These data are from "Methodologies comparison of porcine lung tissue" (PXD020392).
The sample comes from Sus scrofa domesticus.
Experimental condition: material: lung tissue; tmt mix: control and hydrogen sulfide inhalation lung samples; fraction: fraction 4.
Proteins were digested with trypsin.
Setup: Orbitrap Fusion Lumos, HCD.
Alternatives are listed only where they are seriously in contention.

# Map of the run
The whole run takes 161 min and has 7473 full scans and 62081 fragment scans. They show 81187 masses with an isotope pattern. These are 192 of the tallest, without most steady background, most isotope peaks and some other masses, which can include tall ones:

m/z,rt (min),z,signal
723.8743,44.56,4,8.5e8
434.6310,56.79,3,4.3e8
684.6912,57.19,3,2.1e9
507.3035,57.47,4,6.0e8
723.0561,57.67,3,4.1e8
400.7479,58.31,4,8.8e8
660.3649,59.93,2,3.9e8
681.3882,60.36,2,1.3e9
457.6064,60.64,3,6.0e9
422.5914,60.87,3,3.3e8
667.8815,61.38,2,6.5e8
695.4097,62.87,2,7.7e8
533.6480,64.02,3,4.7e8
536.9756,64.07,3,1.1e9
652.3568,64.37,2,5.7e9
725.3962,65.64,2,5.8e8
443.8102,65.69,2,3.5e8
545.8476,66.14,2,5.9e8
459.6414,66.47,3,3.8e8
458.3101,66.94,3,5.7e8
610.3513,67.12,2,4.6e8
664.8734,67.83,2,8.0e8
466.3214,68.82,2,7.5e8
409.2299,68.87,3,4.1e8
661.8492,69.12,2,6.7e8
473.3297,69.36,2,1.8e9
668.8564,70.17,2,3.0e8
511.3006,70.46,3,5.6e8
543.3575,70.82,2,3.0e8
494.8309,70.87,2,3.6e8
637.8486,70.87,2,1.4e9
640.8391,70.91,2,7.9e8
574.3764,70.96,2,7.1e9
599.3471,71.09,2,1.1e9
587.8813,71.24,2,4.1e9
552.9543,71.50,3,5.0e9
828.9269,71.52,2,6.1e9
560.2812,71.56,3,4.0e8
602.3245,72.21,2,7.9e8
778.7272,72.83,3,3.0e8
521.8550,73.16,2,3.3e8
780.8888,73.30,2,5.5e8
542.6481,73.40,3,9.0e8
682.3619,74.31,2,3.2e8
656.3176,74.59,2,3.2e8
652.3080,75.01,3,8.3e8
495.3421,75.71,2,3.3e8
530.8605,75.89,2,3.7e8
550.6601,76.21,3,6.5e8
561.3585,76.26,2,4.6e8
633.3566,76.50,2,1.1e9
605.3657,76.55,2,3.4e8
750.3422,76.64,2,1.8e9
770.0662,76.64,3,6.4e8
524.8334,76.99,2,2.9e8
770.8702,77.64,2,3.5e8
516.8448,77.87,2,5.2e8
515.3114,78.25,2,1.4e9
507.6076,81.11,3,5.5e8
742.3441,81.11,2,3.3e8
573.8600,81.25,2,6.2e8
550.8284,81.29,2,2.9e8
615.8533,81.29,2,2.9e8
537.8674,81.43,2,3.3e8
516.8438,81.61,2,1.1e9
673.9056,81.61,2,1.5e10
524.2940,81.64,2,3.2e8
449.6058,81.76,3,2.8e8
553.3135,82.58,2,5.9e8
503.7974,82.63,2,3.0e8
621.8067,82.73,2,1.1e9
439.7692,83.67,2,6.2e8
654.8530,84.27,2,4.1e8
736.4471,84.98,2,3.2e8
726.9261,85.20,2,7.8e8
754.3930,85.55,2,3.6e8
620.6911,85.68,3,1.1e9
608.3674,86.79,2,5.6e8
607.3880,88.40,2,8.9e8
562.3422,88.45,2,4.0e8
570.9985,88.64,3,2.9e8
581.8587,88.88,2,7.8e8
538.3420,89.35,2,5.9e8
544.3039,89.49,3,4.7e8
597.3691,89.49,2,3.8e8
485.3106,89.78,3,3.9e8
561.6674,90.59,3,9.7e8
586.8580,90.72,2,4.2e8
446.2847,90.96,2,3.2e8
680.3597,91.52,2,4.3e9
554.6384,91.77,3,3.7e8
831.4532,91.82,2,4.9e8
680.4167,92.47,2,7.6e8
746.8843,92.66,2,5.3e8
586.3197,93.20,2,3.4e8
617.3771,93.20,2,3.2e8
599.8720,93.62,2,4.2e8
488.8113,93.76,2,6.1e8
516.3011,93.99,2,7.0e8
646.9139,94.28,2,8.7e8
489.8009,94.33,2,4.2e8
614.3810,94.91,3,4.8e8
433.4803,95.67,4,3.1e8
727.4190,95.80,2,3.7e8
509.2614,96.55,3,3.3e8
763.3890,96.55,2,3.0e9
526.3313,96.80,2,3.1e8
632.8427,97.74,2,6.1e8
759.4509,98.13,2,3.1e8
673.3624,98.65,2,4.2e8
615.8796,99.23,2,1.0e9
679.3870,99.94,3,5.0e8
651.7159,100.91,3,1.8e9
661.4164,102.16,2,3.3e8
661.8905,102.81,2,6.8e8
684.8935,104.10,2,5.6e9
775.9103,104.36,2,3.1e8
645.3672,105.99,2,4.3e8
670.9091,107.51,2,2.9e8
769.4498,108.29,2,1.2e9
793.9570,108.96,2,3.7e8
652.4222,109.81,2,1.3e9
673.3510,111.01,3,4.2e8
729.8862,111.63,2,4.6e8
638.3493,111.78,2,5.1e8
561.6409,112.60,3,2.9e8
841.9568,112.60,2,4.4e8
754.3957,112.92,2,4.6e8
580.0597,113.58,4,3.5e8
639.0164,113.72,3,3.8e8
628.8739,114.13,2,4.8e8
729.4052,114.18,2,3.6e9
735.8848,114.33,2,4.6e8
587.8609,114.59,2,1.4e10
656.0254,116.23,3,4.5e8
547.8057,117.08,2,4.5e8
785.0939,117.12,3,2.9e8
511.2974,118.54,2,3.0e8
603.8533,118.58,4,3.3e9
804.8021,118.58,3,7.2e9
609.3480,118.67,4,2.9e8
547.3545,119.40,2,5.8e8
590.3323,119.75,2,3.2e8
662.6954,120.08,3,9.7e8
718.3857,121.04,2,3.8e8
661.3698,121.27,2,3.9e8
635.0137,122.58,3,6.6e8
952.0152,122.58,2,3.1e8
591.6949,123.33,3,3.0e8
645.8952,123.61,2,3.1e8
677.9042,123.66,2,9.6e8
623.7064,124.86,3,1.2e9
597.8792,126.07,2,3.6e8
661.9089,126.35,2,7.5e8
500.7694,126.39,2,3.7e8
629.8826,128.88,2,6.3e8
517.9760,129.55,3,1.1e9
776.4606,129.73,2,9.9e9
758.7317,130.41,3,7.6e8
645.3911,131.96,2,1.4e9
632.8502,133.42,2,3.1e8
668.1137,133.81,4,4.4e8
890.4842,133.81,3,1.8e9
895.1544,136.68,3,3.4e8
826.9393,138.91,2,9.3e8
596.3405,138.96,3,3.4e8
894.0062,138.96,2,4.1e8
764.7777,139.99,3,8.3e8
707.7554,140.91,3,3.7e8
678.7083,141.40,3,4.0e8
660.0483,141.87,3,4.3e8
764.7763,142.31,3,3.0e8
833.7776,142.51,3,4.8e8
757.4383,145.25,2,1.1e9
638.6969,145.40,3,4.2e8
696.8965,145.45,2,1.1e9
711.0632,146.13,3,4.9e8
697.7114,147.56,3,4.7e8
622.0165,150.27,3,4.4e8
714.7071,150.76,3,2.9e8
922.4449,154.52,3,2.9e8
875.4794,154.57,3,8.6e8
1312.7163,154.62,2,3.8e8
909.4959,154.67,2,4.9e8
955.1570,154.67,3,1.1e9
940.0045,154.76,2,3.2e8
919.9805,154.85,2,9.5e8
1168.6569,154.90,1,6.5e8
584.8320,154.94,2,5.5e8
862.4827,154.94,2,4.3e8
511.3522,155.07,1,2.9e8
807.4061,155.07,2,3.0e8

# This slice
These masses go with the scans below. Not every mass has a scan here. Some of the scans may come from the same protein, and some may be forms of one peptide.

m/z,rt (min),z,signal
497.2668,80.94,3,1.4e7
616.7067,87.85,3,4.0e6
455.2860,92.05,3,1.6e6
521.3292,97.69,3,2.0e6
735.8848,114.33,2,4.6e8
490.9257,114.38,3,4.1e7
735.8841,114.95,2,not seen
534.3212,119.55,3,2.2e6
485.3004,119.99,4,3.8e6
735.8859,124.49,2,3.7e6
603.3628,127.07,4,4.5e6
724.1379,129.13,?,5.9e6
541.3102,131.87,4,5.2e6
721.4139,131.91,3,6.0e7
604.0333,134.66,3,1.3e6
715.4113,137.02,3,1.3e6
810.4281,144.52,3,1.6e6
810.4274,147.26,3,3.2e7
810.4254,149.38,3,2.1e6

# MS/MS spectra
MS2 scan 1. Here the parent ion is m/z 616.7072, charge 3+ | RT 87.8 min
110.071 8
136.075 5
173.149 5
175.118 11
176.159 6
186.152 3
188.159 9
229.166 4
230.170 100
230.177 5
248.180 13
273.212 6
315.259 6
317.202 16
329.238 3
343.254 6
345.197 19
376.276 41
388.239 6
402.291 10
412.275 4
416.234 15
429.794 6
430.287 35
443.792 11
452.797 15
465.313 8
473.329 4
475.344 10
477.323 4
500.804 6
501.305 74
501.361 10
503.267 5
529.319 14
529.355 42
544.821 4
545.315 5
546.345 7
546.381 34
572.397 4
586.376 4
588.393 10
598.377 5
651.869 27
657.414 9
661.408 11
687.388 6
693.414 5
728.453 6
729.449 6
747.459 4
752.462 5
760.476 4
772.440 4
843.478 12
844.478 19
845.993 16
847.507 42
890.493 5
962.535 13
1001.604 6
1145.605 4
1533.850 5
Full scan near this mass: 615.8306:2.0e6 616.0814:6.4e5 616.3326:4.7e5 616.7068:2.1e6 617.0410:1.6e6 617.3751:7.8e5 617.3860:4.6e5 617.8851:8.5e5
Peptide: (+229.16)-DALK(+229.16)DSVDAVK(+229.16)
Confidence: 99%
Alternatives: none
Fragment annotation:
230.170	intact tag
317.202	a1
345.197	b1
376.276	y1
388.239	a2
416.234	b2
443.792	b4 2+
475.344	y2
501.305	b5 2+
529.319	b3
529.355	y3-NH3
544.821	b6 2+
546.381	y3
586.376	int. LK(+229.16)D
651.869	b8 2+
657.414	int. ALK(+229.16)D
661.408	y4
687.388	b9 2+
752.462	y10 2+
760.476	y5
847.507	y6
962.535	y7
1001.604	b5

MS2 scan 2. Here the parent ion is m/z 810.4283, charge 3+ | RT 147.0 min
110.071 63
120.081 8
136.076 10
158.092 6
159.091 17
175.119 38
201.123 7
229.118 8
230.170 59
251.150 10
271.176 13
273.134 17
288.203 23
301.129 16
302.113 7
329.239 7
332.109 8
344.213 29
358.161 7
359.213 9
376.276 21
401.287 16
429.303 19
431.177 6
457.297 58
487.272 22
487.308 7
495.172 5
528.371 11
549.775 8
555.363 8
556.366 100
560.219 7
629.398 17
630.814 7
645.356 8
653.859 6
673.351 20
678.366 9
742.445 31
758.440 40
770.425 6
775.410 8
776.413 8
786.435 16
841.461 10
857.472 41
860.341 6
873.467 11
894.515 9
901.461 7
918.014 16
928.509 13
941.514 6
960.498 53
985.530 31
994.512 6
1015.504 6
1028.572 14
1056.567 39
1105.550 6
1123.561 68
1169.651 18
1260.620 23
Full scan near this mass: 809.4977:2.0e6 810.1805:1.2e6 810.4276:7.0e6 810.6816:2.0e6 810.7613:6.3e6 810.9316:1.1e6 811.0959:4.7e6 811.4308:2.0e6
Peptide: (+229.16)-NLVWN(+0.98)AGALHYSDEVEIIR
Confidence: 99%
Alternatives: none
Fragment annotation:
110.071	imm(H)
136.076	imm(Y)
158.092	y1-NH3
159.091	imm(W)
175.119	y1
201.123	int. EV-CO
229.118	int. EV
230.170	intact tag
251.150	int. LH
271.176	y2-NH3
273.134	int. HY-CO
288.203	y2
301.129	int. HY
302.113	int. WN(+0.98)
332.109	int. SDE
344.213	b1
358.161	int. EVE
401.287	y3
429.303	a2
431.177	int. SDEV
457.297	b2
495.172	int. YSDE
528.371	a3
556.366	b3
629.398	y5
630.814	y10 2+
653.859	b10 2+
742.445	b4
758.440	y6
857.472	b5
873.467	y7
928.509	b6
960.498	y8
985.530	b7
1028.572	a8
1056.567	b8
1105.550	y9-H2O
1123.561	y9
1169.651	b9
1260.620	y10

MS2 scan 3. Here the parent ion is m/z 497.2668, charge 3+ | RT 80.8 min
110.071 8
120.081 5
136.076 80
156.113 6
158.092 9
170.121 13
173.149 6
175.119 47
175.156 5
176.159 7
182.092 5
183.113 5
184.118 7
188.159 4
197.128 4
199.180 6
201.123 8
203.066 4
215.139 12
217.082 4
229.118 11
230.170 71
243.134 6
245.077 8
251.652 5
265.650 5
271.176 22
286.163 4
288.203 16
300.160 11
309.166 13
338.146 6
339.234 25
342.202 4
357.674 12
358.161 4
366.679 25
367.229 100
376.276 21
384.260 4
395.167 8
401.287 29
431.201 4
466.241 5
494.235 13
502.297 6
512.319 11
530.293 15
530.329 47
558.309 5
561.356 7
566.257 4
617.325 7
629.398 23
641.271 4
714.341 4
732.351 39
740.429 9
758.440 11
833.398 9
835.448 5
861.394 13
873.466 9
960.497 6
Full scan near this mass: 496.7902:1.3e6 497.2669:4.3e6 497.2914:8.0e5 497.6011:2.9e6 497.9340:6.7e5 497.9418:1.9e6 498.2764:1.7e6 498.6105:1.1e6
Relative to scan 2, this peptide measures about 939.48 Da lighter. Shared peaks include scan 2's y1, y2, y3, y5, y6, y7 and y8. Shifted by that mass, divided by the ion's charge: scan 2's b10 2+ to 184.118 (b1 2+ here).
Peptide: (+229.16)-HYSDEVEIIR
Confidence: 99%
Alternatives: none
Fragment annotation:
110.071	imm(H)
136.076	imm(Y)
158.092	y1-NH3
175.119	y1
184.118	b1 2+
201.123	int. EV-CO
203.066	int. SD
215.139	int. EI-CO
217.082	int. DE-CO
229.118	int. EV
230.170	intact tag
243.134	int. EI
245.077	int. DE
265.650	b2 2+
271.176	y2-NH3
288.203	y2
300.160	b3-H2O 2+
309.166	b3 2+
339.234	a1
342.202	int. VEI
357.674	b4-H2O 2+
358.161	int. EVE
366.679	b4 2+
367.229	b1
384.260	y3-NH3
401.287	y3
431.201	b5 2+
502.297	a2
512.319	y4-H2O
530.293	b2
530.329	y4
617.325	b3
629.398	y5
714.341	b4-H2O
732.351	b4
740.429	y6-H2O
758.440	y6
833.398	a5
861.394	b5
873.466	y7
960.497	y8

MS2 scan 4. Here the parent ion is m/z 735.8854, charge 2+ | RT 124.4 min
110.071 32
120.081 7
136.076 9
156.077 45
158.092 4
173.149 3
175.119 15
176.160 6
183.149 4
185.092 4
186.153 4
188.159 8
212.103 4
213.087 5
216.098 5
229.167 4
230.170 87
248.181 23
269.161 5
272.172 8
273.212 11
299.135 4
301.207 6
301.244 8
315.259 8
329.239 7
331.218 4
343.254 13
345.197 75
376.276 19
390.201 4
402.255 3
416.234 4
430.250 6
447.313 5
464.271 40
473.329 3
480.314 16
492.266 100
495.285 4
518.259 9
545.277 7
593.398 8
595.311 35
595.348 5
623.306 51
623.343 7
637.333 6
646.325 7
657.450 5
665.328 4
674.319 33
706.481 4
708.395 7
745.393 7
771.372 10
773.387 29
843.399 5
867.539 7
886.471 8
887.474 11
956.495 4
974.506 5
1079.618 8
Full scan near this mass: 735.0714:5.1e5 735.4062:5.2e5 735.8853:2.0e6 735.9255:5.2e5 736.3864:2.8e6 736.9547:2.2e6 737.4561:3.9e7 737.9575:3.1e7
Peptide: (+229.16)-DAEEVISQTIH
Confidence: 99%
Alternatives: none
Fragment annotation:
110.071	imm(H)
156.077	y1
230.170	intact tag
269.161	y2
345.197	b1
416.234	b2
545.277	b3
646.325	a4
674.319	b4
745.393	a5
773.387	b5
886.471	b6

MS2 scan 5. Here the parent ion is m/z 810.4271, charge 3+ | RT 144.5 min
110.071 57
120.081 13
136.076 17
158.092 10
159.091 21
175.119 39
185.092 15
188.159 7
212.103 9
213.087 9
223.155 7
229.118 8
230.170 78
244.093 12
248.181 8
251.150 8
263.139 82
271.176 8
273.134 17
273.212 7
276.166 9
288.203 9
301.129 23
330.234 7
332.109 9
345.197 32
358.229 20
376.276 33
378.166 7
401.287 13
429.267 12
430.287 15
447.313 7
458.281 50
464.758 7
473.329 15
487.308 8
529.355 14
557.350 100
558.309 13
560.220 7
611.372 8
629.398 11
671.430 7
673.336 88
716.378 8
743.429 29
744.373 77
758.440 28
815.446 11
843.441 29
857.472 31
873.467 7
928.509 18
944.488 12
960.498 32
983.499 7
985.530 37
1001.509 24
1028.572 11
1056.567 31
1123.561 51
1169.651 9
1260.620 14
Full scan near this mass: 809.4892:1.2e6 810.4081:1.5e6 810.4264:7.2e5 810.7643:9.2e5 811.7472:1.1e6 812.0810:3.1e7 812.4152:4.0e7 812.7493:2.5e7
Same precursor as scan 2, but 3 min earlier. A modification may sit on another residue here, which would move the fragments between the two sites. Recurring here: scan 2's y2, y3, y5, y6, y7, y8, y9 and y10.
Peptide: (+229.16)-N(+0.98)LVWNAGALHYSDEVEIIR
Confidence: 99%
Alternatives: none
Fragment annotation:
110.071	imm(H)
136.076	imm(Y)
158.092	y1-NH3
159.091	imm(W)
175.119	y1
223.155	int. LH-CO
229.118	int. EV
230.170	intact tag
251.150	int. LH
271.176	y2-NH3
273.134	int. WN-CO
288.203	y2
301.129	int. WN
332.109	int. SDE
345.197	b1
401.287	y3
430.287	a2
458.281	b2
529.355	a3
557.350	b3
629.398	y5
743.429	b4
758.440	y6
857.472	b5
873.467	y7
928.509	b6
960.498	y8
985.530	b7
1028.572	a8
1056.567	b8
1123.561	y9
1169.651	b9
1260.620	y10

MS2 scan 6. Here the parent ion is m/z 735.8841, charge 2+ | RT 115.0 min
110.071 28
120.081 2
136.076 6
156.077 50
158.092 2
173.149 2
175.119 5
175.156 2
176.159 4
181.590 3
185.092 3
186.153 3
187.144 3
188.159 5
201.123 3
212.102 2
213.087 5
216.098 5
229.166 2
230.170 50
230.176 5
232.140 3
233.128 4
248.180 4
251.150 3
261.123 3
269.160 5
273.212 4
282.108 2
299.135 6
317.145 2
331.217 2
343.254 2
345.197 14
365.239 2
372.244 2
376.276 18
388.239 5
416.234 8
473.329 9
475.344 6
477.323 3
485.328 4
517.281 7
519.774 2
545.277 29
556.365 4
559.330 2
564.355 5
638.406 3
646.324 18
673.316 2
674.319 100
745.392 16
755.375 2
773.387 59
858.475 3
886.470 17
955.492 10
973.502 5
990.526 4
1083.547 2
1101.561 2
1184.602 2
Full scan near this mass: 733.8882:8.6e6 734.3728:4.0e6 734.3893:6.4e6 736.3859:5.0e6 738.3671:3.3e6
Same precursor as scan 4, but 9 min earlier. Shared peaks include scan 4's b1, b2, b3, b4, b5, b6, y1 and y2.
Peptide: (+229.16)-DAEEVISQTIH
Confidence: 99%
Alternatives: none
Fragment annotation:
110.071	imm(H)
156.077	y1
201.123	int. IS
216.098	int. SQ
230.170	intact tag
251.150	y2-H2O
269.160	y2
299.135	int. SQT-H2O
317.145	int. SQT
345.197	b1
388.239	a2
416.234	b2
517.281	a3
545.277	b3
646.324	a4
674.319	b4
745.392	a5
755.375	b5-H2O
773.387	b5
858.475	a6
886.470	b6
955.492	b7-H2O
973.502	b7
1083.547	b8-H2O
1101.561	b8
1184.602	b9-H2O

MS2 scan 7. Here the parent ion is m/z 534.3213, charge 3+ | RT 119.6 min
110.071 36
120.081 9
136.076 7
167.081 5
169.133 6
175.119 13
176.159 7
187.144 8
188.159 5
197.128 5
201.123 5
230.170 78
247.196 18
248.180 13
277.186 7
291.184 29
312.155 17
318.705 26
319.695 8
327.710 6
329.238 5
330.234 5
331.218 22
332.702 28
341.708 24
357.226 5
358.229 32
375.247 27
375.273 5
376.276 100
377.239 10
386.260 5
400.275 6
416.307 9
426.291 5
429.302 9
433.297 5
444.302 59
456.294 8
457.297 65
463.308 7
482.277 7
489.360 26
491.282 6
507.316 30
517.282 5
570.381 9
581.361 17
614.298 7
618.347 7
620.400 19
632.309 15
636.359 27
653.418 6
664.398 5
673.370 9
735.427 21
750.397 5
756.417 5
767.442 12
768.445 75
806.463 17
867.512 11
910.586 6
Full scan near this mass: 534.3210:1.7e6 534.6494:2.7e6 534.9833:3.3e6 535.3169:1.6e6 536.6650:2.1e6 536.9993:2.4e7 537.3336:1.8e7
Peptide: (+229.16)-TIHTIADMIK(+229.16)
Confidence: 99%
Alternatives: none
Fragment annotation:
110.071	imm(H)
230.170	intact tag
291.184	b3 2+
331.218	b1
332.702	b4-H2O 2+
341.708	b4 2+
376.276	y1
416.307	a2
426.291	b2-H2O
444.302	b2
482.277	b7-H2O 2+
489.360	y2
491.282	b7 2+
581.361	b3
620.400	y3
664.398	b4-H2O
735.427	y4
806.463	y5

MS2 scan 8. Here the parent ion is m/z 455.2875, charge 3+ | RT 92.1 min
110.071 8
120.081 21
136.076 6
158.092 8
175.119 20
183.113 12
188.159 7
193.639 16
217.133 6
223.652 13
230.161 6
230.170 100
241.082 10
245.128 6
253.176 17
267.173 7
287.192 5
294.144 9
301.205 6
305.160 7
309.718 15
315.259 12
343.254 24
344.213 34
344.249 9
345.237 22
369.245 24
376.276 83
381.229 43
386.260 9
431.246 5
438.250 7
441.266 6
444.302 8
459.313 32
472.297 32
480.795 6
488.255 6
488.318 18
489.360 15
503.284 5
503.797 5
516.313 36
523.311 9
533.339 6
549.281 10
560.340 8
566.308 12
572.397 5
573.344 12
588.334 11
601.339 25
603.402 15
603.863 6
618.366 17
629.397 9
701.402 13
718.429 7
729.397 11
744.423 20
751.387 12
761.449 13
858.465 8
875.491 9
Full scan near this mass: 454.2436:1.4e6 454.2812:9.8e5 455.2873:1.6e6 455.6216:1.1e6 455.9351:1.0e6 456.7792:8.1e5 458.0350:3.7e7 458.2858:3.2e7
Peptide: (+229.16)-RFIDNLK(+229.16)
Confidence: 99%
Alternatives: none
Fragment annotation:
120.081	imm(F)
193.639	b1 2+
230.170	intact tag
267.173	b2 2+
376.276	y1
381.229	b4 2+
438.250	b5 2+
489.360	y2
516.313	b2-NH3
533.339	b2
603.402	y3
629.397	b3-NH3
701.402	y4-NH3
718.429	y4
744.423	b4-NH3
761.449	b4
858.465	b5-NH3
875.491	b5

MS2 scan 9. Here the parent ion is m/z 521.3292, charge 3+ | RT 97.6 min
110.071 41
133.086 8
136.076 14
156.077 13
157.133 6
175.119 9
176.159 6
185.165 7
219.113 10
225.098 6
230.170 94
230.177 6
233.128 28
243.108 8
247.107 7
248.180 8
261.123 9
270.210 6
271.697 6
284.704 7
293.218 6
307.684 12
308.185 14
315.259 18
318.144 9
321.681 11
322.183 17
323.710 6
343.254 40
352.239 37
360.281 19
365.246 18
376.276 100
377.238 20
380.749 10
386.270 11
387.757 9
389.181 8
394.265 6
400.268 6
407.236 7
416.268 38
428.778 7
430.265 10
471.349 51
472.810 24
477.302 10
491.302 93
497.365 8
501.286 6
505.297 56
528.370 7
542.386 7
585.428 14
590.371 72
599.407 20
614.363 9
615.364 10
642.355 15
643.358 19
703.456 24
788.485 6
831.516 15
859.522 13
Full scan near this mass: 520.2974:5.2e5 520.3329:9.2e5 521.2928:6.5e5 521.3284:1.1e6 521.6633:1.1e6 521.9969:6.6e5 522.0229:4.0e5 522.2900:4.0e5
Peptide: LK(+229.16)PYGALVDK(+229.16)
Confidence: 99%
Alternatives: none
Fragment annotation:
136.076	imm(Y)
230.170	intact tag
284.704	b3 2+
318.144	int. PYG
376.276	y1
389.181	int. PYGA
430.265	b6 2+
471.349	b2
491.302	y2
590.371	y3
703.456	y4
788.485	b5
831.516	y6
859.522	b6

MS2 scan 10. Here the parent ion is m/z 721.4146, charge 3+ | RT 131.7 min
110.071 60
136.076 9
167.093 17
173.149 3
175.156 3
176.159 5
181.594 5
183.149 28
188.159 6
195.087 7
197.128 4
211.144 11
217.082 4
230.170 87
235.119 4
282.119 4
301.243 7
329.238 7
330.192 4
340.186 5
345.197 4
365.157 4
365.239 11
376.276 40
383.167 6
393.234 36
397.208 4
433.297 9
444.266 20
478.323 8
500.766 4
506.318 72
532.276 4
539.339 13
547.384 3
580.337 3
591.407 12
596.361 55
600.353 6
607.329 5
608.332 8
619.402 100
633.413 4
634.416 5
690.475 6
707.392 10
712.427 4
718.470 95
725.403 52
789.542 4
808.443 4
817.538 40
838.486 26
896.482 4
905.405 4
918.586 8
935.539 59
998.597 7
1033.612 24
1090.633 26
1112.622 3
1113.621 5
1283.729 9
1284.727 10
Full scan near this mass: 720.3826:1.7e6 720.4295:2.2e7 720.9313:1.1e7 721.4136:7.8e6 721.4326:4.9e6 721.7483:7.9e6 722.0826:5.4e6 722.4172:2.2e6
Peptide: (+229.16)-YLIVVTDGHPLEGYK(+229.16)
Confidence: 99%
Alternatives: none
Fragment annotation:
110.071	imm(H)
136.076	imm(Y)
167.093	int. GH-CO
183.149	int. PL-CO
195.087	int. GH
211.144	int. PL
217.082	int. TD
230.170	intact tag
235.119	int. HP
340.186	int. PLE
365.239	a1
376.276	y1
393.234	b1
397.208	int. PLEG
478.323	a2
506.318	b2
539.339	y2
591.407	a3
596.361	y3
619.402	b3
690.475	a4
707.392	y4-H2O
718.470	b4
725.403	y4
789.542	a5
817.538	b5
838.486	y5
918.586	b6
935.539	y6
1033.612	b7
1090.633	b8

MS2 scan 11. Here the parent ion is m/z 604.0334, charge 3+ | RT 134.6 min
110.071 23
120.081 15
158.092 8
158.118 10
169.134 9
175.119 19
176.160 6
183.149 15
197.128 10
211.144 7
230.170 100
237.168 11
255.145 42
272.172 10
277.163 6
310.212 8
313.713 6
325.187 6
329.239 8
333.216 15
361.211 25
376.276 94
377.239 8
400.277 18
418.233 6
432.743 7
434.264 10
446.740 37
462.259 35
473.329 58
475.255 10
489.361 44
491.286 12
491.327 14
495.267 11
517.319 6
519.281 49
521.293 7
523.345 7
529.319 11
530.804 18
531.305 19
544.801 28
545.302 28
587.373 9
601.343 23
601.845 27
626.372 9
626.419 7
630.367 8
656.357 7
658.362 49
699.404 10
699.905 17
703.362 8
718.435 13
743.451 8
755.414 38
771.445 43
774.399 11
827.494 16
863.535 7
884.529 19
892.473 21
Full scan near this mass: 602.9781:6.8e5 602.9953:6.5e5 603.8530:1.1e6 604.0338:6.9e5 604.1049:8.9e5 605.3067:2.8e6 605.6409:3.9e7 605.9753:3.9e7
Peptide: (+229.16)-GLEELLVGGSHLK(+229.16)
Confidence: 99%
Alternatives: none
Fragment annotation:
110.071	imm(H)
230.170	intact tag
313.713	y3 2+
376.276	y1
400.277	b2
489.361	y2
529.319	b3
626.419	y3
630.367	a4
658.362	b4
743.451	a5
771.445	b5
827.494	y6
884.529	b6
Likely also present: (+229.16)-VAPEEHPVLLTEAPLNPK(+229.16), charge 4, m/z 603.85; its peaks: y2 473.329, y3 587.373, b4 626.372, b5 755.414, b6 892.473

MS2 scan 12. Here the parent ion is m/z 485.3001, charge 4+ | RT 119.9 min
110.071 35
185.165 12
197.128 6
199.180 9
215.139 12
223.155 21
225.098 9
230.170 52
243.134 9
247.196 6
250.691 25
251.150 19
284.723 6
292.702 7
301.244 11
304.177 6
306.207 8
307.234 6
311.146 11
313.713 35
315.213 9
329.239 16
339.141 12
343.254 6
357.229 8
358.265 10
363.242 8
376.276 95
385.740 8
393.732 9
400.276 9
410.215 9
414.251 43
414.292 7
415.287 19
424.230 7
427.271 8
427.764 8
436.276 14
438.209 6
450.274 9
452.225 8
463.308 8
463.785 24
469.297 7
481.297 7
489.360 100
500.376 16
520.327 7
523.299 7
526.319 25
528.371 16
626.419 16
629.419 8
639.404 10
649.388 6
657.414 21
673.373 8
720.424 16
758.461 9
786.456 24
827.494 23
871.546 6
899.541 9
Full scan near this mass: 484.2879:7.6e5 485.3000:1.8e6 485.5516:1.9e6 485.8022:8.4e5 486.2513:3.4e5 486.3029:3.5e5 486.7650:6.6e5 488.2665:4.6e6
Compared with scan 11, the neutral mass is about 128.09 Da heavier. Recurring here: that scan's y1, y2, y3, y3 2+ and y6. Moved by the same mass: that scan's b2 to 528.371 (b3 here), b3 to 657.414 (b4 here), b4 to 786.456 (b5 here), b5 to 899.541 (b6 here).
Peptide: K(+229.16)GLEELLVGGSHLK(+229.16)
Confidence: 95%
Alternatives: (+229.16)-KGLEELLVGGSHLK(+229.16) (5%)
The doubt is over which residue is modified.
Fragment annotation under the best match:
110.071	imm(H)
215.139	int. LE-CO
223.155	int. HL-CO
225.098	int. SH
230.170	intact tag
243.134	int. LE
251.150	int. HL
313.713	y3 2+
339.141	int. GGSH
357.229	y4 2+
358.265	y1-H2O
376.276	y1
385.740	y5 2+
393.732	b5 2+
414.251	y6 2+
415.287	b2
450.274	b6 2+
463.785	y7 2+
489.360	y2
500.376	a3
520.327	y8 2+
528.371	b3
626.419	y3
629.419	a4
639.404	b4-H2O
657.414	b4
758.461	a5
786.456	b5
827.494	y6
871.546	a6
899.541	b6

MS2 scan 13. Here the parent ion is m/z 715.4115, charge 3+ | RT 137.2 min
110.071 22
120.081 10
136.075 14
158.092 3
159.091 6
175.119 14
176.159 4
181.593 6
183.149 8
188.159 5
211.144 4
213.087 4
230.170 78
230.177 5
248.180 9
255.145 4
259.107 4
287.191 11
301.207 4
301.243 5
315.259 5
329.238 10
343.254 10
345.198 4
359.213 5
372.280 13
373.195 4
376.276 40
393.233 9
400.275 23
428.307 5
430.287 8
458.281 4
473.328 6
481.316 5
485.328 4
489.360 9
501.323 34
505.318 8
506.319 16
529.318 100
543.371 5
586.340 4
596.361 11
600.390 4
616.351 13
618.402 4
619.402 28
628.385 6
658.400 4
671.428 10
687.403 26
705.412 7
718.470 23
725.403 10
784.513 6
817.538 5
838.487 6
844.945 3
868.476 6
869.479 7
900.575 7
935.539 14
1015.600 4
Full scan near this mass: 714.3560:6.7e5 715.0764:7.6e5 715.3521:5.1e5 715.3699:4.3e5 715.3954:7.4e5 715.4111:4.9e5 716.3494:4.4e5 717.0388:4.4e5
Compared with scan 10, this peptide measures about 18.01 Da lighter. Shared peaks include that scan's b3, b4, b5, y1, y3, y4, y5 and y6. Moved by the same mass: that scan's b6 to 900.575, b7 to 1015.600.
Peptide: (+229.16)-YLIVVT(-18.01)DGHPLEGYK(+229.16)
Confidence: 60%
Alternatives: (+229.16)-YLIVVTD(-18.01)GHPLEGYK(+229.16) (30%)
The doubt is over which residue is modified.
Fragment annotation under the best match:
110.071	imm(H)
136.075	imm(Y)
230.170	intact tag
376.276	y1
393.233	b1
506.319	b2
596.361	y3
619.402	b3
718.470	b4
725.403	y4
817.538	b5
838.487	y5
900.575	b6
935.539	y6
1015.600	b7

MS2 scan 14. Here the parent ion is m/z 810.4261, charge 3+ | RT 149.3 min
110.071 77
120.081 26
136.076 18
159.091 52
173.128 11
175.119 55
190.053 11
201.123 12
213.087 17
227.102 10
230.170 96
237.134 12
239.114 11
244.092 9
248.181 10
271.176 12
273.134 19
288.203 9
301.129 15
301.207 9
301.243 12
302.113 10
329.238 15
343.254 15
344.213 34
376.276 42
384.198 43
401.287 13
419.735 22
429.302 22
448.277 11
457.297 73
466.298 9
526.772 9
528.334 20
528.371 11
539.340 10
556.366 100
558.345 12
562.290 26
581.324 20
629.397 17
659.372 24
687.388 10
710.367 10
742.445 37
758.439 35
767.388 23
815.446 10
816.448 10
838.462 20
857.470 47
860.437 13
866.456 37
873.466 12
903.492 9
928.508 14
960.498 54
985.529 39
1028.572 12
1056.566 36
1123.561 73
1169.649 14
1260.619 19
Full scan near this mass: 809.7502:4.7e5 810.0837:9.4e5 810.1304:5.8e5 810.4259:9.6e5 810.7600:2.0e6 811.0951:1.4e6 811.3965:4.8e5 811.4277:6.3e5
Same precursor as scan 5, but 5 min later. A modification may sit on another residue here, which would move the fragments between the two sites. The peaks in common include that scan's y2, y3, y5, y6, y7, y8, y9 and y10.
Peptide: (+229.16)-NLVWN(+0.98)AGALHYSDEVEIIR
Confidence: 99%
Alternatives: none
Fragment annotation:
110.071	imm(H)
136.076	imm(Y)
159.091	imm(W)
175.119	y1
230.170	intact tag
244.092	int. N(+0.98)AG
271.176	y2-NH3
273.134	int. HY-CO
288.203	y2
301.129	int. HY
302.113	int. WN(+0.98)
344.213	b1
401.287	y3
429.302	a2
457.297	b2
528.371	a3
539.340	b3-NH3
556.366	b3
562.290	y9 2+
629.397	y5
742.445	b4
758.439	y6
857.470	b5
873.466	y7
928.508	b6
960.498	y8
985.529	b7
1028.572	a8
1056.566	b8
1123.561	y9
1169.649	b9
1260.619	y10

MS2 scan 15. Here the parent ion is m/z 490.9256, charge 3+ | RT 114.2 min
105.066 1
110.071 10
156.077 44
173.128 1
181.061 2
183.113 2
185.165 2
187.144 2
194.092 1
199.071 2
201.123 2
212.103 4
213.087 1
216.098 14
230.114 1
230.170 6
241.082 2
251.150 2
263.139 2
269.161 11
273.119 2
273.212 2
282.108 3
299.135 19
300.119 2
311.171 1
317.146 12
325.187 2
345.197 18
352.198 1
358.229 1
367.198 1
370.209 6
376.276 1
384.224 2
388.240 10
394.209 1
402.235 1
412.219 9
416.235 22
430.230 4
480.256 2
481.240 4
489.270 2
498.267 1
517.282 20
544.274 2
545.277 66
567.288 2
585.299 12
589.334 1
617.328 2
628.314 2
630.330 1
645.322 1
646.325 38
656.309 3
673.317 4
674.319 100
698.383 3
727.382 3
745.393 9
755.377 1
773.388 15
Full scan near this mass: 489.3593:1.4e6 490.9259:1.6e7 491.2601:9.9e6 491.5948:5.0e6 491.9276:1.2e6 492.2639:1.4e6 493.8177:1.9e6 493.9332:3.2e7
Same neutral mass as scan 4, in a different charge state, but 10 min earlier. Shared peaks include that scan's b1, b2, b3, b4, b5, y1 and y2.
Peptide: (+229.16)-DAEEVISQTIH
Confidence: 99%
Alternatives: none
Fragment annotation:
110.071	imm(H)
156.077	y1
173.128	int. IS-CO
183.113	int. IS-H2O
201.123	int. IS
212.103	int. QT-H2O
216.098	int. SQ
230.114	int. QT
230.170	intact tag
251.150	y2-H2O
269.161	y2
299.135	int. SQT-H2O
317.146	int. SQT
345.197	b1
352.198	y3-H2O
370.209	y3
388.240	a2
416.235	b2
430.230	int. ISQT
480.256	y4-H2O
481.240	y4-NH3
498.267	y4
517.282	a3
545.277	b3
567.288	y5-H2O
585.299	y5
646.325	a4
656.309	b4-H2O
674.319	b4
698.383	y6
745.393	a5
755.377	b5-H2O
773.388	b5

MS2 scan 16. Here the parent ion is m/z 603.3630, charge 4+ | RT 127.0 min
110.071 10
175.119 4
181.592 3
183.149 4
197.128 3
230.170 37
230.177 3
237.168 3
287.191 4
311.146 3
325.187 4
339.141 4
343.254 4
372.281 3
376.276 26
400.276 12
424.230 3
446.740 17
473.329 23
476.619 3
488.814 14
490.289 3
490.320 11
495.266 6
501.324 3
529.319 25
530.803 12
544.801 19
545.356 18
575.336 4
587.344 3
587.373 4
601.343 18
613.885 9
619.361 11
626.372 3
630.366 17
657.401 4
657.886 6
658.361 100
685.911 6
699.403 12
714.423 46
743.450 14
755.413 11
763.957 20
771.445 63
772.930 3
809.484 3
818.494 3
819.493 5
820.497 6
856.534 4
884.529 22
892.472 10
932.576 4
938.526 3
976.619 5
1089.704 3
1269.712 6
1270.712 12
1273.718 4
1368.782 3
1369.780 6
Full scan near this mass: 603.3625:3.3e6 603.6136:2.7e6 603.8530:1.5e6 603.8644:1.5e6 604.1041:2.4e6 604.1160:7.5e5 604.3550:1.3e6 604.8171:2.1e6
Against scan 11, the neutral mass is about 600.34 Da heavier. The peaks in common include scan 11's b2, b3, b4, b5, b6 and y1. Shifted by that mass, divided by the ion's charge: scan 11's y2 to 1089.704 (y5 here), y3 2+ to 613.885 (y6 2+ here).
Peptide: (+229.16)-GLEELLVGGSHLK(+229.16)ENK(+229.16)
Confidence: 99%
Alternatives: none
Fragment annotation:
110.071	imm(H)
230.170	intact tag
287.191	b1
339.141	int. GGSH
372.281	a2
376.276	y1
400.276	b2
476.619	y9 3+
488.814	y4 2+
490.320	y2
501.324	a3
529.319	b3
545.356	y5 2+
613.885	y6 2+
619.361	y3
630.366	a4
657.401	y7 2+
658.361	b4
685.911	y8 2+
714.423	y9 2+
743.450	a5
763.957	y10 2+
771.445	b5
820.497	y11 2+
856.534	a6
884.529	b6
976.619	y4
1089.704	y5
Likely also present: (+229.16)-VAPEEHPVLLTEAPLNPK(+229.16), charge 4, m/z 603.85; its peaks: y2 473.329, y3 587.373, b4 626.372, b5 755.413, b6 892.472

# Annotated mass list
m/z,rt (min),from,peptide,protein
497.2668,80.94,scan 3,(+229.16)-HYSDEVEIIR,Collagen alpha-1(VI) chain (A0A480QX91)
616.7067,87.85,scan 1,(+229.16)-DALK(+229.16)DSVDAVK(+229.16),Collagen alpha-1(VI) chain (A0A480QX91)
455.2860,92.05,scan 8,(+229.16)-RFIDNLK(+229.16),Collagen alpha-1(VI) chain (A0A480QX91)
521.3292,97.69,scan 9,LK(+229.16)PYGALVDK(+229.16),Collagen alpha-1(VI) chain (A0A480QX91)
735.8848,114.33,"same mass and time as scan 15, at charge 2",(+229.16)-DAEEVISQTIH,Collagen alpha-1(VI) chain (A0A480QX91)
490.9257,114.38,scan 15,(+229.16)-DAEEVISQTIH,Collagen alpha-1(VI) chain (A0A480QX91)
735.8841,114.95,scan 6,(+229.16)-DAEEVISQTIH,Collagen alpha-1(VI) chain (A0A480QX91)
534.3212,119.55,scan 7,(+229.16)-TIHTIADMIK(+229.16),Collagen alpha-1(VI) chain (A0A480QX91)
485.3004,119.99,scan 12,K(+229.16)GLEELLVGGSHLK(+229.16) (site uncertain),Collagen alpha-1(VI) chain (A0A480QX91)
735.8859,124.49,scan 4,(+229.16)-DAEEVISQTIH,Collagen alpha-1(VI) chain (A0A480QX91)
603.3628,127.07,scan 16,(+229.16)-GLEELLVGGSHLK(+229.16)ENK(+229.16),Collagen alpha-1(VI) chain (A0A480QX91)
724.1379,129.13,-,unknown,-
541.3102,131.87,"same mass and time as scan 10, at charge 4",(+229.16)-YLIVVTDGHPLEGYK(+229.16),Collagen alpha-1(VI) chain (A0A480QX91)
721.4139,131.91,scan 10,(+229.16)-YLIVVTDGHPLEGYK(+229.16),Collagen alpha-1(VI) chain (A0A480QX91)
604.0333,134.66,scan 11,(+229.16)-GLEELLVGGSHLK(+229.16),Collagen alpha-1(VI) chain (A0A480QX91)
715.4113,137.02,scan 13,(+229.16)-YLIVVT(-18.01)DGHPLEGYK(+229.16) (site uncertain),Collagen alpha-1(VI) chain (A0A480QX91)
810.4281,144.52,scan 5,(+229.16)-N(+0.98)LVWNAGALHYSDEVEIIR,Collagen alpha-1(VI) chain (A0A480QX91)
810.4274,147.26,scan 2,(+229.16)-NLVWN(+0.98)AGALHYSDEVEIIR,Collagen alpha-1(VI) chain (A0A480QX91)
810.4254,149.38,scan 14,(+229.16)-NLVWN(+0.98)AGALHYSDEVEIIR,Collagen alpha-1(VI) chain (A0A480QX91)

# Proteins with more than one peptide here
- Scans 1, 2, 3, 4, 5, 6, 7, 8, 9, 10, 11, 12, 13, 14, 15 and 16: 11 peptides of Collagen alpha-1(VI) chain (A0A480QX91). These scans cover residues 52-61, 68-74, 83-101, 111-121, 135-166 and 223-240 of its 1149 residues.